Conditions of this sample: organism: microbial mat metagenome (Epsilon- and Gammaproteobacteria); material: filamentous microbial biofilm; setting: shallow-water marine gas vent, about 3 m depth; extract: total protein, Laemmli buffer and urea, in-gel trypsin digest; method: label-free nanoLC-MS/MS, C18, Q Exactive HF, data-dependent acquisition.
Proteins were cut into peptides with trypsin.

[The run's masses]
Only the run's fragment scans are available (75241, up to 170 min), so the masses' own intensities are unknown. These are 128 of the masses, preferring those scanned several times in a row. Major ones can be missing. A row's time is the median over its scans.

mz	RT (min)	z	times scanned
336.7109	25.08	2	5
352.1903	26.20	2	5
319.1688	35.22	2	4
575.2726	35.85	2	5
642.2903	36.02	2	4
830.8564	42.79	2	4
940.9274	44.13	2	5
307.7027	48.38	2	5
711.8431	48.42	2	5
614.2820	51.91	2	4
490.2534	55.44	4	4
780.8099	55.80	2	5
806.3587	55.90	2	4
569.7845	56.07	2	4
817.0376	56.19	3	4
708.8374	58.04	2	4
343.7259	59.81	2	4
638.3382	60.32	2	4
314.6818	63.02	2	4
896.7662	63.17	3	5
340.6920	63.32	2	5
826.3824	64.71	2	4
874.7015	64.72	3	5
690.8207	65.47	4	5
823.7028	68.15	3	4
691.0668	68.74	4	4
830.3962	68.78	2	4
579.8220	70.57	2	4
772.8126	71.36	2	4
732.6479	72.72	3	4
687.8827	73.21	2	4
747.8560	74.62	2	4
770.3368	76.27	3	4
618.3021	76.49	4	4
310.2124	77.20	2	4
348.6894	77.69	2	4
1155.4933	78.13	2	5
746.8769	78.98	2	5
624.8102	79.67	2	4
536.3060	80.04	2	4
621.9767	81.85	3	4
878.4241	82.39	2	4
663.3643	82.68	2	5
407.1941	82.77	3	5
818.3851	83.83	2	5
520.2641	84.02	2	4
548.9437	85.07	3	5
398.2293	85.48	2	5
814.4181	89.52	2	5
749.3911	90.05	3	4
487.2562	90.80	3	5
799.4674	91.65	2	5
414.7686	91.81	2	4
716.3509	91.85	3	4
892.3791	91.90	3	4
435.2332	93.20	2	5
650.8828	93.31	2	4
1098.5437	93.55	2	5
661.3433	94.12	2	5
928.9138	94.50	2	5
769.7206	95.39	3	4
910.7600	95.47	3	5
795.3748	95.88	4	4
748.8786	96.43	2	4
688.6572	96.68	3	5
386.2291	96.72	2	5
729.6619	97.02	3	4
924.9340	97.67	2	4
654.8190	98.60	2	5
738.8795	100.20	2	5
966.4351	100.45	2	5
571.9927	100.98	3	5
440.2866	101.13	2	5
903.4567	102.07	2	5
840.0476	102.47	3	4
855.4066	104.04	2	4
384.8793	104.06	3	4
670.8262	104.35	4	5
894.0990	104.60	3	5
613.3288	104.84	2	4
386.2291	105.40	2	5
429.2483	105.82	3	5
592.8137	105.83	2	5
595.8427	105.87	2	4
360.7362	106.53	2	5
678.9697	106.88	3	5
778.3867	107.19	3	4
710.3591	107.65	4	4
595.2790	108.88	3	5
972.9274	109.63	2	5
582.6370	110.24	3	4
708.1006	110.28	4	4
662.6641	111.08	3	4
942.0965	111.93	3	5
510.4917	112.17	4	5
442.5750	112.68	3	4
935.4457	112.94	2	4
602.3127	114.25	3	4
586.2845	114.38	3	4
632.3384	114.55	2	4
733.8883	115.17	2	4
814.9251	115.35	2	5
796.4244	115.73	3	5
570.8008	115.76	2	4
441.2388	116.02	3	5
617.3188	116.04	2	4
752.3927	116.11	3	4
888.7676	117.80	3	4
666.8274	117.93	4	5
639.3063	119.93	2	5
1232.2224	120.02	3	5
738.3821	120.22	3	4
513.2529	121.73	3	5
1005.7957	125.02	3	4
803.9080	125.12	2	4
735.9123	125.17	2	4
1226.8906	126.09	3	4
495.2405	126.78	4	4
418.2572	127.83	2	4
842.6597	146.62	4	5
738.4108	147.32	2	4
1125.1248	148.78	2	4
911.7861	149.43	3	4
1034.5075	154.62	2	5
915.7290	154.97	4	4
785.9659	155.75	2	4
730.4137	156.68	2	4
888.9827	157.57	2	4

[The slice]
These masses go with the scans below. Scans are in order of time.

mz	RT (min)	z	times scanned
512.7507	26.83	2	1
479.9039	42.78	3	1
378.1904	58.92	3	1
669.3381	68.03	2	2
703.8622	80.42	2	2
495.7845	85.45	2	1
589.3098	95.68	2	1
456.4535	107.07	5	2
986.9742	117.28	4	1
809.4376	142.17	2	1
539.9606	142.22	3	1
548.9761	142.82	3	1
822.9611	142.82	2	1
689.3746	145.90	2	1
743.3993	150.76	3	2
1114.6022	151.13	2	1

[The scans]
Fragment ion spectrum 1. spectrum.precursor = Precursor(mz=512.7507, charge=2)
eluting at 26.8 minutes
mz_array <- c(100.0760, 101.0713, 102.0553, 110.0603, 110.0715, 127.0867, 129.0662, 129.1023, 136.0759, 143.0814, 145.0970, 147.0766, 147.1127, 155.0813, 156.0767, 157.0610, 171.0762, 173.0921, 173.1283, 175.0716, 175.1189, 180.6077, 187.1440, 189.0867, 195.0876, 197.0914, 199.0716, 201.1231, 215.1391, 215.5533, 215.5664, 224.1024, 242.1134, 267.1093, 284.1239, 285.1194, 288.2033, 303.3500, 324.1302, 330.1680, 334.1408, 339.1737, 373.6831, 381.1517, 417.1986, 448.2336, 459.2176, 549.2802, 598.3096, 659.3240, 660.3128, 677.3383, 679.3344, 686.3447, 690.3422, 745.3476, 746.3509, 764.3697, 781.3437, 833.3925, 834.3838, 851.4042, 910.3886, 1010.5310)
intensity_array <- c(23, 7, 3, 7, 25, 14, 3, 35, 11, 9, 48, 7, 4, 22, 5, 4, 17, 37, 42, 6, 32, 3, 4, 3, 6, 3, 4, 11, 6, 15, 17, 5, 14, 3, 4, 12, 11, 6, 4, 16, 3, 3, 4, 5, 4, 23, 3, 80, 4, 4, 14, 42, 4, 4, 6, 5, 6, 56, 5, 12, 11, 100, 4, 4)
Ranking:
1) ATSSQTC(cam)IR at M+1 0.99
Annotation: y(1) = 175.1189, y(2) = 288.2033, y(3) = 448.2336, y(4) = 549.2802, y(5) = 677.3383, y(5)²⁺ = 339.1737, y(6) = 764.3697, y(7) = 851.4042, b(2) = 173.0921, y(5)-H2O = 659.3240, y(5)-NH3 = 660.3128, y(5)-H2O²⁺ = 330.1680, y(6)-H2O²⁺ = 373.6831, y(7)-H2O = 833.3925, y(7)-NH3 = 834.3838, y(7)-H2O²⁺ = 417.1986, b(2)-H2O = 155.0813, b(3)-H2O = 242.1134, a(2) = 145.0970, SS-CO internal = 147.0766, SS-H2O internal = 157.0610, TS-H2O internal = 171.0762, SS internal = 175.0716, TS internal = 189.0867, Imm-Q = 101.0713

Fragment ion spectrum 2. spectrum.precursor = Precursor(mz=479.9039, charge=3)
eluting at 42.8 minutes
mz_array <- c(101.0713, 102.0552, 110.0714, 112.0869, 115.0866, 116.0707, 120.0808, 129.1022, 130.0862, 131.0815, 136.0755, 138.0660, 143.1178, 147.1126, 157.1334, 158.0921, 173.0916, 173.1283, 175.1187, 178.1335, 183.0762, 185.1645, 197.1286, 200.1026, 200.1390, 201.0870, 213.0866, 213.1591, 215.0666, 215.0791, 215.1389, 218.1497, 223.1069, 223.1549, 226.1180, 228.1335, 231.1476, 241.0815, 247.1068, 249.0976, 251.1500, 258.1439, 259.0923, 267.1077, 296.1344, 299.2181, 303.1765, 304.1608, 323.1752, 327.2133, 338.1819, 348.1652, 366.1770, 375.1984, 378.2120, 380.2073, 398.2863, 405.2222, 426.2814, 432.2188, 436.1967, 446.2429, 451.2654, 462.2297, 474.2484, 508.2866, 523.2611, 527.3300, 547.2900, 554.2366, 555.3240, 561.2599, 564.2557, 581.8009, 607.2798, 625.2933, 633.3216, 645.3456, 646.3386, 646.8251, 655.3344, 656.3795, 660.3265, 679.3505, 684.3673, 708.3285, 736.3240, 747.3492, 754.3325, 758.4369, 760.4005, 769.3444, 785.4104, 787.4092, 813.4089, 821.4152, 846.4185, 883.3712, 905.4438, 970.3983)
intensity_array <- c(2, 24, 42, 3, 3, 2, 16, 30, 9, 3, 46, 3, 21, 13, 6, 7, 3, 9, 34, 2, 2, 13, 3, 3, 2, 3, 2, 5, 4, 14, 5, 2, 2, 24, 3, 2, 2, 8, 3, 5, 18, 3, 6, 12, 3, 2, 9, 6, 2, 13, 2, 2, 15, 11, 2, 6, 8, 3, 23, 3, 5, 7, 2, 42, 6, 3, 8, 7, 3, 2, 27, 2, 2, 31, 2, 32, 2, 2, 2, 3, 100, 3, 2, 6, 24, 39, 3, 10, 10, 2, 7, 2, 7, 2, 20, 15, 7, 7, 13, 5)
Ranking:
1) RAVVEEEYSAER 0.99
Annotation: y(1) = 175.1187, y(2) = 304.1608, y(3) = 375.1984, y(4) = 462.2297, y(5) = 625.2933, y(6) = 754.3325, y(7) = 883.3712, b(3) = 327.2133, b(4) = 426.2814, b(5) = 555.3240, b(6) = 684.3673, b(7) = 813.4089, y(1)-NH3 = 158.0921, y(4)-NH3²⁺ = 223.1069, y(5)-H2O = 607.2798, y(6)-H2O = 736.3240, a(3) = 299.2181, a(4) = 398.2863, a(5) = 527.3300, a(7) = 785.4104, Imm-E = 102.0552, Imm-R-NH3 = 112.0869, Imm-Y = 136.0755

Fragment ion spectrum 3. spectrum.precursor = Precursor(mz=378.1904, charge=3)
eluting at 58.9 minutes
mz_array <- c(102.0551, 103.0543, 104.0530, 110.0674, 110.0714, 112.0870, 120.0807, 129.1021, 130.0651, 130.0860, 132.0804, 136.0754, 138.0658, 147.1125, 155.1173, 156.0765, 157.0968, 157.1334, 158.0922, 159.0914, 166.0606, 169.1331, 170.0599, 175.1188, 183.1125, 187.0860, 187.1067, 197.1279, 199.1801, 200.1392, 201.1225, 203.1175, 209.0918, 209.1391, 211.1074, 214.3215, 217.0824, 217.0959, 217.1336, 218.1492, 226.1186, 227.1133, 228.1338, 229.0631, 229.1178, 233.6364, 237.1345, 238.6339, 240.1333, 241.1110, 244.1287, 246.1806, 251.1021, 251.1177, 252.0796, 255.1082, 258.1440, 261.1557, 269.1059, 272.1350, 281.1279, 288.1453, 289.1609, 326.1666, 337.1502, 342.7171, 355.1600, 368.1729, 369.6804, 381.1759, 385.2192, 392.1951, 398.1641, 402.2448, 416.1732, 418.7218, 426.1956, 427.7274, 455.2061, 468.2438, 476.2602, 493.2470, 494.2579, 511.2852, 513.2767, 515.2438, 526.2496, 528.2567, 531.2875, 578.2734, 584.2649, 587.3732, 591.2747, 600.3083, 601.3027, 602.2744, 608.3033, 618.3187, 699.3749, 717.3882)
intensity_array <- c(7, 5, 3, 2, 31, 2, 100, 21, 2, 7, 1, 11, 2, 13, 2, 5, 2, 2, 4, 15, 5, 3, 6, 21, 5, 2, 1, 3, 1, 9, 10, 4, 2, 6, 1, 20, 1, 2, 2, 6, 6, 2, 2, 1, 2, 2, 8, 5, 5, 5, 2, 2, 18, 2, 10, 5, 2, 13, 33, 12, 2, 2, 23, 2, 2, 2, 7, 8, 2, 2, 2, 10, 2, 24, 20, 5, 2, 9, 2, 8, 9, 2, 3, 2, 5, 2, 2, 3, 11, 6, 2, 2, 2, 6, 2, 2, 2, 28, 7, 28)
Ranking:
1) FMHVSELNR 0.99
Annotation: y(1) = 175.1188, y(2) = 289.1609, y(3) = 402.2448, y(4) = 531.2875, y(5) = 618.3187, y(6) = 717.3882, y(7)²⁺ = 427.7274, y(8)²⁺ = 493.2470, b(3) = 416.1732, b(4) = 515.2438, b(5) = 602.2744, y(1)-NH3 = 158.0922, y(2)-NH3 = 272.1350, y(3)-NH3 = 385.2192, y(4)-H2O = 513.2767, y(5)-H2O = 600.3083, y(6)-H2O = 699.3749, y(7)-H2O²⁺ = 418.7218, b(3)-H2O = 398.1641, b(5)-H2O = 584.2649, a(2) = 251.1177, VS internal = 187.1067, LN-CO internal = 200.1392, HV-CO internal = 209.1391, SE internal = 217.0824, LN internal = 228.1338, HV internal = 237.1345, MH-CO internal = 241.1110, MH internal = 269.1059, MHV internal = 368.1729, MHVS internal = 455.2061, Imm-E = 102.0551, Imm-M = 104.0530, Imm-H = 110.0714, Imm-R-NH3 = 112.0870, Imm-F = 120.0807

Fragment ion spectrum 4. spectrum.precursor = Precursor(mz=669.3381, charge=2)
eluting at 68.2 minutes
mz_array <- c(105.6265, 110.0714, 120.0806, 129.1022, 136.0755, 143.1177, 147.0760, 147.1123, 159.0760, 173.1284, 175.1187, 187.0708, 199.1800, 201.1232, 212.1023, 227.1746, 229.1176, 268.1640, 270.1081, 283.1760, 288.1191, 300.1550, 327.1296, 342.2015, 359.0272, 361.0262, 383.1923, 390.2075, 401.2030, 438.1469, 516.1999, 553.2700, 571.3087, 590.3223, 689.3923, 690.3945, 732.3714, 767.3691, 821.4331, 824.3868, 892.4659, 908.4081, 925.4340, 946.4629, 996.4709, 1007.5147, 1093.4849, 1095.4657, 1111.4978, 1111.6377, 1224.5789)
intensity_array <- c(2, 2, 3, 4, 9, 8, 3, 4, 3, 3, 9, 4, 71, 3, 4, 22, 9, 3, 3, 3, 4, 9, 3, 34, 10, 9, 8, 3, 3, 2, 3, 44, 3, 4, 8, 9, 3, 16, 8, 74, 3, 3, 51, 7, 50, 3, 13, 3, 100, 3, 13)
Ranking:
1) ILDATGVDYNTR 0.99
Annotation: y(1) = 175.1187, y(3) = 390.2075, y(4) = 553.2700, y(6) = 767.3691, y(7) = 824.3868, y(8) = 925.4340, y(9) = 996.4709, y(10) = 1111.4978, y(11) = 1224.5789, b(2) = 227.1746, b(3) = 342.2015, b(6) = 571.3087, y(8)-NH3 = 908.4081, y(10)-H2O = 1093.4849, a(2) = 199.1800, TG internal = 159.0760, DA internal = 187.0708, LD-CO internal = 201.1232, LD internal = 229.1176, DAT-H2O internal = 270.1081, DAT internal = 288.1191, LDA internal = 300.1550, LDAT internal = 401.2030, Imm-Y = 136.0755

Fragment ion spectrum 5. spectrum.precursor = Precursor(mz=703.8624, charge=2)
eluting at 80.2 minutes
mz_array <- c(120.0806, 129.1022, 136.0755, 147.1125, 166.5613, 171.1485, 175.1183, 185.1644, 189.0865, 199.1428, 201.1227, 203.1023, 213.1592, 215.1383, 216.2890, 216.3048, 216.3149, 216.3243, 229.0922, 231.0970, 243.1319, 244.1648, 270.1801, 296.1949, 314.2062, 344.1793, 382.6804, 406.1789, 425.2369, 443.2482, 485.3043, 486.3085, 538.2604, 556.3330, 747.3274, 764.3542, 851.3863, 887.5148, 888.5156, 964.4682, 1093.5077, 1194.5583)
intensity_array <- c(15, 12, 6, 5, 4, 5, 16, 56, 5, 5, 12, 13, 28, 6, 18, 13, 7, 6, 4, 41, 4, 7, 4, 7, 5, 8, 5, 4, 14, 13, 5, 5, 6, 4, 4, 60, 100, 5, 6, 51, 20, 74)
Ranking:
1) LVTEISPEYAER 0.99
Annotation: y(1) = 175.1183, y(4) = 538.2604, y(6) = 764.3542, y(6)²⁺ = 382.6804, y(7) = 851.3863, y(8) = 964.4682, y(9) = 1093.5077, y(10) = 1194.5583, b(2) = 213.1592, b(3) = 314.2062, b(4) = 443.2482, b(5) = 556.3330, y(6)-NH3 = 747.3274, b(3)-H2O = 296.1949, b(4)-H2O = 425.2369, a(2) = 185.1644, VT internal = 201.1227, TE-CO internal = 203.1023, EI-CO internal = 215.1383, TE internal = 231.0970, EI internal = 243.1319, TEI internal = 344.1793, Imm-Y = 136.0755

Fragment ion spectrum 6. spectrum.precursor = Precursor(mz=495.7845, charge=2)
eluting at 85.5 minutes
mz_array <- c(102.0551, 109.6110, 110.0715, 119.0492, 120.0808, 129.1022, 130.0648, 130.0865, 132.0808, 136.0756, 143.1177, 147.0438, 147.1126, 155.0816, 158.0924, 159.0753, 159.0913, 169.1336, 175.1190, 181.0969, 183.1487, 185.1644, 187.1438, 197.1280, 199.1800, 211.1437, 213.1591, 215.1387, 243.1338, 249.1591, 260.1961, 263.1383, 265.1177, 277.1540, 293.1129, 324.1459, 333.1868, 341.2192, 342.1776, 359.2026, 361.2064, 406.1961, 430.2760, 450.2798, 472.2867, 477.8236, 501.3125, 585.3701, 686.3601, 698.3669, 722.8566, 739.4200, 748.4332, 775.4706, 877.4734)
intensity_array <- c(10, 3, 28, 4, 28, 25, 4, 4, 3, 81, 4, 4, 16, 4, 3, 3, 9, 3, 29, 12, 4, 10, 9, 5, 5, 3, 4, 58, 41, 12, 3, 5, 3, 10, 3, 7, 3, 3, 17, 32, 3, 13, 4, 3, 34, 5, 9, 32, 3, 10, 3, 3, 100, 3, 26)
Ranking:
1) LEYIIPSR 0.50
2) LEYLIPSR 0.50
Mass alone cannot separate the I and L versions.
Annotation for the first candidate: y(1) = 175.1190, y(3) = 359.2026, y(4) = 472.2867, y(5) = 585.3701, y(6) = 748.4332, y(7) = 877.4734, b(2) = 243.1338, b(3) = 406.1961, y(1)-NH3 = 158.0924, y(3)-NH3 = 342.1776, a(2) = 215.1387, IP-CO internal = 183.1487, IP internal = 211.1437, YI-CO internal = 249.1591, EY-CO internal = 265.1177, YI internal = 277.1540, EY internal = 293.1129, Imm-E = 102.0551, Imm-Y = 136.0756

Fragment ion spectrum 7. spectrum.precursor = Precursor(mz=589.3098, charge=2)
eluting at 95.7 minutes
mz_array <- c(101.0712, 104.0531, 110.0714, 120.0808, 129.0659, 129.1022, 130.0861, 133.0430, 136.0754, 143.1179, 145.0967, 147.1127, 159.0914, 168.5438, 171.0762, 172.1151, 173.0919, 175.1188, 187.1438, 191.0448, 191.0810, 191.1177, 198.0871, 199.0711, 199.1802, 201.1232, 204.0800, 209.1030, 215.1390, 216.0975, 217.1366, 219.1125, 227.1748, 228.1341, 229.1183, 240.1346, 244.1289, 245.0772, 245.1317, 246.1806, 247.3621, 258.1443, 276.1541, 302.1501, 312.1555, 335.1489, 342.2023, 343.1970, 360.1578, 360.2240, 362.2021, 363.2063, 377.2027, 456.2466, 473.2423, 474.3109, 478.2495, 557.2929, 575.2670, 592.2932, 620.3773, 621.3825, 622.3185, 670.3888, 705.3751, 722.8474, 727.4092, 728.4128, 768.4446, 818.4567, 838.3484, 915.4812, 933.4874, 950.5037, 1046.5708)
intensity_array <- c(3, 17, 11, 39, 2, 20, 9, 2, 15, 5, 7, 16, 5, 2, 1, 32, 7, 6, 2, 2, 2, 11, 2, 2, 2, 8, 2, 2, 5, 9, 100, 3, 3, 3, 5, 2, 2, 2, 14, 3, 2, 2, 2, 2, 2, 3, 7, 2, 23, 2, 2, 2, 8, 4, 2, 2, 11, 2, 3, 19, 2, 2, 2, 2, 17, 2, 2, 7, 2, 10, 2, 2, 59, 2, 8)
Ranking:
1) MIDLINTTEK 0.99
Annotation: y(1) = 147.1127, y(2) = 276.1541, y(3) = 377.2027, y(4) = 478.2495, y(5) = 592.2932, y(6) = 705.3751, y(7) = 818.4567, y(8) = 933.4874, y(9) = 1046.5708, b(2) = 245.1317, b(3) = 360.1578, b(4) = 473.2423, y(1)-H2O = 129.1022, y(1)-NH3 = 130.0861, y(2)-H2O = 258.1443, y(5)-NH3 = 575.2670, y(8)-H2O = 915.4812, a(2) = 217.1366, NT-H2O internal = 198.0871, LI-CO internal = 199.1802, ID-CO internal = 201.1232, NT internal = 216.0975, LI internal = 227.1748, IN internal = 228.1341, ID internal = 229.1183, IDL internal = 342.2023, DLIN internal = 456.2466, Imm-M = 104.0531

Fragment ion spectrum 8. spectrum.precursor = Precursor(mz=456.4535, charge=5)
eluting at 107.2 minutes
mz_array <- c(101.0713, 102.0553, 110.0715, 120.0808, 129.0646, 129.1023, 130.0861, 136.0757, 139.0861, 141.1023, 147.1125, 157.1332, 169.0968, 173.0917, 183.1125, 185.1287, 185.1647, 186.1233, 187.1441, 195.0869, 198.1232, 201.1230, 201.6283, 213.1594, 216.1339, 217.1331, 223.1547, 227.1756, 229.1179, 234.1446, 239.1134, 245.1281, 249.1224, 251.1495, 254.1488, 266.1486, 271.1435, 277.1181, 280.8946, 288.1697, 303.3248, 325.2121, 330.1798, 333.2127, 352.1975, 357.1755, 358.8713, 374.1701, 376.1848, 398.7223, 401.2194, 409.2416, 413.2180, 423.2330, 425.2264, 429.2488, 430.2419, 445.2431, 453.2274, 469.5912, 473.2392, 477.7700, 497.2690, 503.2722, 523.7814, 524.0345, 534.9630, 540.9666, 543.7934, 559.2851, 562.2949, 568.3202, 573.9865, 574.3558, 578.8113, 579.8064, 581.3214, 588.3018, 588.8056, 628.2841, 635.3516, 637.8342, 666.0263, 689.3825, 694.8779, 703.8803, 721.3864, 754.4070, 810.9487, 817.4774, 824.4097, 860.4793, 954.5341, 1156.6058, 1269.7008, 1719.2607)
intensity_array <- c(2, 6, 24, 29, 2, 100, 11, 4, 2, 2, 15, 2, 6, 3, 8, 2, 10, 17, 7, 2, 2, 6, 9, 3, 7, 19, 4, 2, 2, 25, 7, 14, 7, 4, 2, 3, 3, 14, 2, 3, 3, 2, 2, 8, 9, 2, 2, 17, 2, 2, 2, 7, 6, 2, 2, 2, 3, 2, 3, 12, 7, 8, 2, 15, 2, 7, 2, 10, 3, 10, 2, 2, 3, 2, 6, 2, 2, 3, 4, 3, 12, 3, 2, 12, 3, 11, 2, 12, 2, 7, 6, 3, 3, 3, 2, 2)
Ranking:
1) GKPFEVLTHLAMHKDQIVSK 0.99
Annotation: y(1) = 147.1125, y(2) = 234.1446, y(3) = 333.2127, y(5) = 574.3558, y(6) = 689.3825, y(7) = 817.4774, y(7)²⁺ = 409.2416, y(8) = 954.5341, y(8)²⁺ = 477.7700, y(10) = 1156.6058, y(10)²⁺ = 578.8113, y(11) = 1269.7008, y(11)²⁺ = 635.3516, y(12)²⁺ = 703.8803, y(12)³⁺ = 469.5912, y(13)²⁺ = 754.4070, y(13)³⁺ = 503.2722, y(14)²⁺ = 810.9487, y(14)³⁺ = 540.9666, y(15)²⁺ = 860.4793, y(15)³⁺ = 573.9865, y(17)³⁺ = 666.0263, b(2) = 186.1233, b(4) = 430.2419, b(5) = 559.2851, y(1)-H2O = 129.1023, y(1)-NH3 = 130.0861, y(2)-H2O = 216.1339, y(12)-H2O²⁺ = 694.8779, b(2)-NH3 = 169.0968, b(3)-NH3 = 266.1486, b(4)-NH3 = 413.2180, b(5)-H2O²⁺ = 271.1435, LA-CO internal = 157.1332, LA internal = 185.1287, VL-CO internal = 185.1647, EV-CO internal = 201.1230, VL internal = 213.1594, PF-CO internal = 217.1331, HL-CO internal = 223.1547, EV internal = 229.1179, TH internal = 239.1134, PF internal = 245.1281, FE-CO internal = 249.1224, HL internal = 251.1495, FE internal = 277.1181, LTH internal = 352.1975, DQI internal = 357.1755, PFE internal = 374.1701, FEV internal = 376.1848, THLA internal = 423.2330, HLAM internal = 453.2274, PFEV internal = 473.2392, Imm-Q = 101.0713, Imm-E = 102.0553, Imm-H = 110.0715, Imm-F = 120.0808

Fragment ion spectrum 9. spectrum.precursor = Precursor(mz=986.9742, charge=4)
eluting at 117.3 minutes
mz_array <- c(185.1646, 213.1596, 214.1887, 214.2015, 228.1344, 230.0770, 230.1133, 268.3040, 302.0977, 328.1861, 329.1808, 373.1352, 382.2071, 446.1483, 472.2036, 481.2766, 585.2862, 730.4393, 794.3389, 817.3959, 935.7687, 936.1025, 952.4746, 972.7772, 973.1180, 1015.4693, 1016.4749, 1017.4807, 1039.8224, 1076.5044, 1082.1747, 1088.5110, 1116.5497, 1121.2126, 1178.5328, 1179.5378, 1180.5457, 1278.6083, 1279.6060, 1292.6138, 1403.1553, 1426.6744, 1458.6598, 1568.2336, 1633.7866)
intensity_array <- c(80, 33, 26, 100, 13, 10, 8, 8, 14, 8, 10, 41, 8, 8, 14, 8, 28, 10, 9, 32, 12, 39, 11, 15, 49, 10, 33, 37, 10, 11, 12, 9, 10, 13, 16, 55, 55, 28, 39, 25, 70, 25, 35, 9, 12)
Ranking: unidentified

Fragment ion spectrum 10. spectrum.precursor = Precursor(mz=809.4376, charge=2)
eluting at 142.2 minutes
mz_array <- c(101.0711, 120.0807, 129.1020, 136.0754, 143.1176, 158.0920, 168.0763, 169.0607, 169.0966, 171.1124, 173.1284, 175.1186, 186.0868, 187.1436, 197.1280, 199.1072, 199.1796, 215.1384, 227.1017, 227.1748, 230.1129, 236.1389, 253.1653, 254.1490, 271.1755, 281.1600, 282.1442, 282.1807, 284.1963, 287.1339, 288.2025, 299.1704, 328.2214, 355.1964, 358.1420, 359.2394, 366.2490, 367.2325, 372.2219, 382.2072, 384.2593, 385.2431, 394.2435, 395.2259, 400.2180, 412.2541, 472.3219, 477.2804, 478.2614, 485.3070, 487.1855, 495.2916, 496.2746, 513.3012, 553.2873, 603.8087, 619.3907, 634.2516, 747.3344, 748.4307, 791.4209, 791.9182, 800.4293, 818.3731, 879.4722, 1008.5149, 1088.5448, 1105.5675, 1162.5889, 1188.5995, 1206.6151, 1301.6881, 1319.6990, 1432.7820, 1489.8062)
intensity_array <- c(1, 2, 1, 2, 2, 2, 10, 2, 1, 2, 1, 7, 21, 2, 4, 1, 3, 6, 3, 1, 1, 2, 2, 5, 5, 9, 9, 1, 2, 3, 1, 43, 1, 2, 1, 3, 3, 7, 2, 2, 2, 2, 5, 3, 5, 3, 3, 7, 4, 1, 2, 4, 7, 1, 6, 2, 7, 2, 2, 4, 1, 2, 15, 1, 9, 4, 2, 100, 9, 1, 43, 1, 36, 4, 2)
Ranking:
1) QGIITPEMEFIAIR 0.50
2) QGIITPEMEFIALR 0.50
Mass alone cannot separate the I and L versions.
Annotation for the first candidate: y(1) = 175.1186, y(2) = 288.2025, y(3) = 359.2394, y(4) = 472.3219, y(5) = 619.3907, y(6) = 748.4307, y(7) = 879.4722, y(8) = 1008.5149, y(9) = 1105.5675, y(9)²⁺ = 553.2873, y(10) = 1206.6151, y(10)²⁺ = 603.8087, y(11) = 1319.6990, y(12) = 1432.7820, y(13) = 1489.8062, b(2) = 186.0868, b(3) = 299.1704, b(4) = 412.2541, b(5) = 513.3012, y(9)-NH3 = 1088.5448, y(10)-H2O = 1188.5995, y(11)-H2O = 1301.6881, b(2)-H2O = 168.0763, b(2)-NH3 = 169.0607, b(3)-H2O = 281.1600, b(3)-NH3 = 282.1442, b(4)-H2O = 394.2435, b(4)-NH3 = 395.2259, b(5)-H2O = 495.2916, b(5)-NH3 = 496.2746, a(1) = 101.0711, a(2) = 158.0920, a(3) = 271.1755, a(4) = 384.2593, a(5) = 485.3070, precursor-H2O²⁺ = 800.4293, GI-CO internal = 143.1176, GI internal = 171.1124, IT-CO internal = 187.1436, IT-H2O internal = 197.1280, TP internal = 199.1072, II-CO internal = 199.1796, IT internal = 215.1384, PE internal = 227.1017, II internal = 227.1748, GII internal = 284.1963, IIT internal = 328.2214, PEM internal = 358.1420, GIIT internal = 385.2431, PEME internal = 487.1855, PEMEF internal = 634.2516, PEMEFI internal = 747.3344, Imm-F = 120.0807

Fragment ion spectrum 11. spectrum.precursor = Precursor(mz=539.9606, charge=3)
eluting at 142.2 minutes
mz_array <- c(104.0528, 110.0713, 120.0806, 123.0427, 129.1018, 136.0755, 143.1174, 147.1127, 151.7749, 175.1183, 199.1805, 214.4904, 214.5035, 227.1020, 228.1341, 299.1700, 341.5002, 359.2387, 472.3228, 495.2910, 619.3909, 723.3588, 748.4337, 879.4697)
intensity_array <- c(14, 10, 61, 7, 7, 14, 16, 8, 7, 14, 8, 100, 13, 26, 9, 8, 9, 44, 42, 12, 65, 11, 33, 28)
Ranking:
1) QGIITPEMEFIAIR 0.50
2) QGIITPEMEFIALR 0.50
Mass alone cannot separate the I and L versions.
Annotation for the first candidate: y(1) = 175.1183, y(3) = 359.2387, y(4) = 472.3228, y(5) = 619.3909, y(6) = 748.4337, y(7) = 879.4697, b(3) = 299.1700, b(5)-H2O = 495.2910, PE internal = 227.1020, Imm-M = 104.0528, Imm-F = 120.0806

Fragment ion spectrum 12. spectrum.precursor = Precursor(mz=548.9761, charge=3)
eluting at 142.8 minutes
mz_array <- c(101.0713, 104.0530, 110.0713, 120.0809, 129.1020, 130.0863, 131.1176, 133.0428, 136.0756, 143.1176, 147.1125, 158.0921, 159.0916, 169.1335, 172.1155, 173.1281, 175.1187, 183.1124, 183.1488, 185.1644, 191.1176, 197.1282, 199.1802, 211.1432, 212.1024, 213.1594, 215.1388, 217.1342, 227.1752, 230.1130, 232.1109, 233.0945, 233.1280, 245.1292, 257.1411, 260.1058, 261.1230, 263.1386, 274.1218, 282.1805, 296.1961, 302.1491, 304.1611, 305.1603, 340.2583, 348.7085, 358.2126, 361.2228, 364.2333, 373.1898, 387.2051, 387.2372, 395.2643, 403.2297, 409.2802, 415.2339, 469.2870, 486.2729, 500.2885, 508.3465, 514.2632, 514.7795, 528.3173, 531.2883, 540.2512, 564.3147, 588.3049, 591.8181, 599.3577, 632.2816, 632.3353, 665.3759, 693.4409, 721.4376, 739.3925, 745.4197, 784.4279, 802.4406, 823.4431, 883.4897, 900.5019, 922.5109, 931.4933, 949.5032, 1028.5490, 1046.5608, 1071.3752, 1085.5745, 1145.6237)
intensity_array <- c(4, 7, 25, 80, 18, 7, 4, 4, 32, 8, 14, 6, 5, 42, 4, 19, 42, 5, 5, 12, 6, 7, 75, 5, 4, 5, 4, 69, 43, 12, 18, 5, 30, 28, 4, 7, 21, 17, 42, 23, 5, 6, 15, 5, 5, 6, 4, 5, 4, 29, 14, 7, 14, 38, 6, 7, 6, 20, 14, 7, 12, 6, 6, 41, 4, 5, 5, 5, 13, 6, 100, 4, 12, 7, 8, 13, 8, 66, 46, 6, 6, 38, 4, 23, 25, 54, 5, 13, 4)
Ranking:
1) IIIC(cam)VPFGLTQVER 0.99
Annotation: y(1) = 175.1187, y(2) = 304.1611, y(3) = 403.2297, y(4) = 531.2883, y(5) = 632.3353, y(6) = 745.4197, y(7) = 802.4406, y(8) = 949.5032, y(9) = 1046.5608, y(10) = 1145.6237, b(2) = 227.1752, b(3) = 340.2583, b(4) = 500.2885, b(5) = 599.3577, b(8) = 900.5019, y(1)-NH3 = 158.0921, y(4)-NH3 = 514.2632, y(4)-H2O²⁺ = 257.1411, y(7)-H2O = 784.4279, y(8)-H2O = 931.4933, y(9)-H2O = 1028.5490, y(9)-H2O²⁺ = 514.7795, y(10)-H2O²⁺ = 564.3147, a(2) = 199.1802, VP-CO internal = 169.1335, VP internal = 197.1282, TQ-H2O internal = 212.1024, LT internal = 215.1388, PF-CO internal = 217.1342, TQ internal = 230.1130, C(cam)V-CO internal = 232.1109, PF internal = 245.1292, C(cam)V internal = 260.1058, IC(cam) internal = 274.1218, PFG internal = 302.1491, IC(cam)V internal = 373.1898, IIC(cam) internal = 387.2051, PFGL internal = 415.2339, IIC(cam)V internal = 486.2729, Imm-Q = 101.0713, Imm-F = 120.0809, Imm-C(cam) = 133.0428

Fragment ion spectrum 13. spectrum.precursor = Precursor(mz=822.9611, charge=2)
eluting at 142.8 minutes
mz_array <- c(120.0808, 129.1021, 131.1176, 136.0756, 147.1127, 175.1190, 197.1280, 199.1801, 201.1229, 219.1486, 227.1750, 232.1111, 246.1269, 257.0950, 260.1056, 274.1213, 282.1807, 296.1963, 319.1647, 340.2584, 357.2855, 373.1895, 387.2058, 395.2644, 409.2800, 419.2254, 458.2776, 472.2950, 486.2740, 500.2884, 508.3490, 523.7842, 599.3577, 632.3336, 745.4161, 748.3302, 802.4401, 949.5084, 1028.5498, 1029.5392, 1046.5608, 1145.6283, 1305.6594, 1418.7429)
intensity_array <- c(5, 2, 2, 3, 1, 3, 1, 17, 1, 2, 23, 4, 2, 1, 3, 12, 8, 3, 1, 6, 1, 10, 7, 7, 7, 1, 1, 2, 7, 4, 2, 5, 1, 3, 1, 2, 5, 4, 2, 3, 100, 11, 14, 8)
The same neutral mass as scan 12, in a different charge state and at about the same time. Recurring here: that scan's b(5), y(1), y(5), y(6), y(7), y(8), y(9) and y(10).
Ranking:
1) IIIC(cam)VPFGLTQVER 0.99
Annotation: y(1) = 175.1190, y(5) = 632.3336, y(6) = 745.4161, y(7) = 802.4401, y(8) = 949.5084, y(9) = 1046.5608, y(9)²⁺ = 523.7842, y(10) = 1145.6283, y(11) = 1305.6594, y(12) = 1418.7429, b(2) = 227.1750, b(3) = 340.2584, b(4) = 500.2884, b(5) = 599.3577, y(9)-H2O = 1028.5498, y(9)-NH3 = 1029.5392, a(2) = 199.1801, a(4) = 472.2950, VP internal = 197.1280, C(cam)V-CO internal = 232.1111, IC(cam)-CO internal = 246.1269, C(cam)V internal = 260.1056, IC(cam) internal = 274.1213, IC(cam)V internal = 373.1895, IIC(cam) internal = 387.2058, FGLT internal = 419.2254, IIC(cam)V internal = 486.2740, Imm-F = 120.0808

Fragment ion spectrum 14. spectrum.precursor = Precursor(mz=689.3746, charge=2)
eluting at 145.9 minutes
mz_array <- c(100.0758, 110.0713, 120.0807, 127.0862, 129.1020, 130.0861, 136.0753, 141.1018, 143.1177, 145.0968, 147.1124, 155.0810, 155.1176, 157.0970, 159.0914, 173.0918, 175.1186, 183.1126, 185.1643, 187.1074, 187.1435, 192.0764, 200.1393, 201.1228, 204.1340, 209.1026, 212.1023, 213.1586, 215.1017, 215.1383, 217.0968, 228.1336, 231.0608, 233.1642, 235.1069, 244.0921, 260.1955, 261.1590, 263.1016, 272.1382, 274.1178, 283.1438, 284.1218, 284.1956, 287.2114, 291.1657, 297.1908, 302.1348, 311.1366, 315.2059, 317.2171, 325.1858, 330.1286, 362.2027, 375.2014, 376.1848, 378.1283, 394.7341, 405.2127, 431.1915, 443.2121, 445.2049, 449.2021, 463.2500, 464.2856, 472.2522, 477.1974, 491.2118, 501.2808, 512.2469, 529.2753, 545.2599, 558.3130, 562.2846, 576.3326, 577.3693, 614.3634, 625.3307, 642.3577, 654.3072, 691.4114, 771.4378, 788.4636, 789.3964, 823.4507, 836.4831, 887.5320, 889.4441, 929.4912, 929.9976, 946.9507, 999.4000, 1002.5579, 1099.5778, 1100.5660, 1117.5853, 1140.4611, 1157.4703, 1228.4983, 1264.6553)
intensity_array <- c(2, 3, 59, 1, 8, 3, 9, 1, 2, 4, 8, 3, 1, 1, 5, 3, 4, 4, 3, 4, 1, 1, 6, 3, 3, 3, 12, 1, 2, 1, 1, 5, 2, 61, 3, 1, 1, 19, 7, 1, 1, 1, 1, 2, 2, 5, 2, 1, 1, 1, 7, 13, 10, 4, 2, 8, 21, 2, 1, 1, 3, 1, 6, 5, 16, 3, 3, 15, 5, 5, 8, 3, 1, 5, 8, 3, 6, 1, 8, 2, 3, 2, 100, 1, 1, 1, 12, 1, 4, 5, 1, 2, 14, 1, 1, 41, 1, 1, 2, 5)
Ranking:
1) LFDDVPNIFGIK 0.99
Annotation: y(1) = 147.1124, y(2) = 260.1955, y(3) = 317.2171, y(4) = 464.2856, y(5) = 577.3693, y(6) = 691.4114, y(7) = 788.4636, y(7)²⁺ = 394.7341, y(8) = 887.5320, y(9) = 1002.5579, y(10) = 1117.5853, y(11) = 1264.6553, b(2) = 261.1590, b(3) = 376.1848, b(4) = 491.2118, y(1)-H2O = 129.1020, y(1)-NH3 = 130.0861, y(7)-NH3 = 771.4378, y(10)-H2O = 1099.5778, y(10)-NH3 = 1100.5660, a(2) = 233.1642, DV-CO internal = 187.1074, NI-CO internal = 200.1393, PN internal = 212.1023, DV internal = 215.1017, NI internal = 228.1336, DD internal = 231.0608, FD-CO internal = 235.1069, FD internal = 263.1016, PNI internal = 325.1858, DDV internal = 330.1286, NIF internal = 375.2014, FDD internal = 378.1283, PNIF internal = 472.2522, FDDV internal = 477.1974, PNIFG internal = 529.2753, PNIFGI internal = 642.3577, Imm-F = 120.0807

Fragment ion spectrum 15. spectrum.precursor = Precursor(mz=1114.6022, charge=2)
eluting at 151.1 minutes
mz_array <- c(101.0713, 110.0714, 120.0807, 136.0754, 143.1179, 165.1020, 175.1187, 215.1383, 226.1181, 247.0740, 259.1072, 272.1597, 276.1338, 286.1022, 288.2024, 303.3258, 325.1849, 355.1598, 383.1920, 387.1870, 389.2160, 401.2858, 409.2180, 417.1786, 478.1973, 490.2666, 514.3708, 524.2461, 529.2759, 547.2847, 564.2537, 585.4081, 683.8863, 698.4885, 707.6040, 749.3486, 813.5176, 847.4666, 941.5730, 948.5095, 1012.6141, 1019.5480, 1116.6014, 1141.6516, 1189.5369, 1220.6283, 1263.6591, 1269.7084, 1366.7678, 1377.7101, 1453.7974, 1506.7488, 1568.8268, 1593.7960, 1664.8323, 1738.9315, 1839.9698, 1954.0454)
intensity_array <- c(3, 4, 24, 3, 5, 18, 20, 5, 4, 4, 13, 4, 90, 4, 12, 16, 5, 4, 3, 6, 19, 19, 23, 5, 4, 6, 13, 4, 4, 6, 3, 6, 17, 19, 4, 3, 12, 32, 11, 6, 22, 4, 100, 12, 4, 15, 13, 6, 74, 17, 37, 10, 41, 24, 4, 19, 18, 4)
Ranking:
1) FQITGLDSPQEAQDLALLLR 0.99
Annotation: y(1) = 175.1187, y(2) = 288.2024, y(3) = 401.2858, y(4) = 514.3708, y(5) = 585.4081, y(6) = 698.4885, y(7) = 813.5176, y(8) = 941.5730, y(9) = 1012.6141, y(10) = 1141.6516, y(11) = 1269.7084, y(12) = 1366.7678, y(12)²⁺ = 683.8863, y(13) = 1453.7974, y(14) = 1568.8268, y(16) = 1738.9315, y(17) = 1839.9698, b(2) = 276.1338, b(3) = 389.2160, b(4) = 490.2666, b(5) = 547.2847, b(2)-NH3 = 259.1072, b(5)-H2O = 529.2759, IT internal = 215.1383, PQ internal = 226.1181, ITG internal = 272.1597, PQE internal = 355.1598, TGLD internal = 387.1870, Imm-Q = 101.0713, Imm-F = 120.0807

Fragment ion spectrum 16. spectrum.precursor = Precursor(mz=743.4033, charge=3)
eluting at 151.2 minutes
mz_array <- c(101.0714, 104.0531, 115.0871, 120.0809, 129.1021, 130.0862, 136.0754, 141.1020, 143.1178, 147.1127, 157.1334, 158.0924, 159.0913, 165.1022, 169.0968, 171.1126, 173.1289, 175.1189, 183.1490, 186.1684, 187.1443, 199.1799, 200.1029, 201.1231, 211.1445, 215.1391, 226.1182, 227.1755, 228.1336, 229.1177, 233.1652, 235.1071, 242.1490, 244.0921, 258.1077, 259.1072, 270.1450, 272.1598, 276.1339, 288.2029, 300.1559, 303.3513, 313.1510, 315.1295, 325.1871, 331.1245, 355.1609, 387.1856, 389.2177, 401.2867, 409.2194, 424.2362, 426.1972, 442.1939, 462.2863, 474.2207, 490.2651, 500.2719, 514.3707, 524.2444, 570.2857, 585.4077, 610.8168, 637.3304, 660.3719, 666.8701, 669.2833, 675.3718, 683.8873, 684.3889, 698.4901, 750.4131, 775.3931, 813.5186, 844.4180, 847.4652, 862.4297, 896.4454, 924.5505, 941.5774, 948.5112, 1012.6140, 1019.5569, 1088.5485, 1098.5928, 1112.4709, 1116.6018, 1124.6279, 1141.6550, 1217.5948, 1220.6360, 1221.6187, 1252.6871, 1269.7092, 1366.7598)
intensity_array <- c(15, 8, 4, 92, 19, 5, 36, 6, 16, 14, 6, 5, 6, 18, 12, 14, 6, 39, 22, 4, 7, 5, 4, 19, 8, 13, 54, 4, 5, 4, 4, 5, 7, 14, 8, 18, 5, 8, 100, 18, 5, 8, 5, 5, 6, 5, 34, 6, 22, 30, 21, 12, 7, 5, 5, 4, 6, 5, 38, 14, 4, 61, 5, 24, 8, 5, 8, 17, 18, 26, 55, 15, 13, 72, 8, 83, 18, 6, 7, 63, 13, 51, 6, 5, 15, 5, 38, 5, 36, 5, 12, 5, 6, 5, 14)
Same neutral mass as scan 15, at another charge and at about the same time. The peaks in common include that scan's y(6), y(7), y(8), y(9), y(10), y(11), y(12) and y(12)²⁺.
Ranking:
1) FQITGLDSPQEAQDLALLLR 0.99
Annotation: y(1) = 175.1189, y(2) = 288.2029, y(3) = 401.2867, y(4) = 514.3707, y(5) = 585.4077, y(6) = 698.4901, y(7) = 813.5186, y(8) = 941.5774, y(9) = 1012.6140, y(10) = 1141.6550, y(11) = 1269.7092, y(12) = 1366.7598, y(12)²⁺ = 683.8873, b(2) = 276.1339, b(3) = 389.2177, b(4) = 490.2651, b(6) = 660.3719, b(7) = 775.3931, b(8) = 862.4297, y(1)-NH3 = 158.0924, y(8)-NH3 = 924.5505, y(8)-H2O²⁺ = 462.2863, y(10)-NH3 = 1124.6279, y(11)-NH3 = 1252.6871, y(12)-NH3²⁺ = 675.3718, b(2)-NH3 = 259.1072, b(8)-H2O = 844.4180, GL-CO internal = 143.1178, GL internal = 171.1126, IT-CO internal = 187.1443, LL-CO internal = 199.1799, AQ internal = 200.1029, LD-CO internal = 201.1231, IT internal = 215.1391, PQ internal = 226.1182, LL internal = 227.1755, LD internal = 229.1177, QI internal = 242.1490, QD internal = 244.0921, QE internal = 258.1077, ITG internal = 272.1598, DLA internal = 300.1559, SPQ internal = 313.1510, AQD internal = 315.1295, PQE internal = 355.1609, TGLD internal = 387.1856, PQEA internal = 426.1972, SPQE internal = 442.1939, PQEAQD internal = 669.2833, Imm-Q = 101.0714, Imm-F = 120.0809, y(12)²⁺ isotope = 684.3889

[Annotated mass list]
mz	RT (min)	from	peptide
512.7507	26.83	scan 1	ATSSQTC(cam)IR at M+1
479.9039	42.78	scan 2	RAVVEEEYSAER
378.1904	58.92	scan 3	FMHVSELNR
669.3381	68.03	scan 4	ILDATGVDYNTR
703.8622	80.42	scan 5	LVTEISPEYAER
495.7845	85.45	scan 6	LEYIIPSR (I or L uncertain)
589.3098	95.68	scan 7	MIDLINTTEK
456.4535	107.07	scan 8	GKPFEVLTHLAMHKDQIVSK
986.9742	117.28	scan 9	not assigned
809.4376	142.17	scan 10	QGIITPEMEFIAIR (I or L uncertain)
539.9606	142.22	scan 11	QGIITPEMEFIAIR (I or L uncertain)
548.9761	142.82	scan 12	IIIC(cam)VPFGLTQVER
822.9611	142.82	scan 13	IIIC(cam)VPFGLTQVER
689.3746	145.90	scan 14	LFDDVPNIFGIK
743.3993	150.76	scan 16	FQITGLDSPQEAQDLALLLR
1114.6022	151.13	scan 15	FQITGLDSPQEAQDLALLLR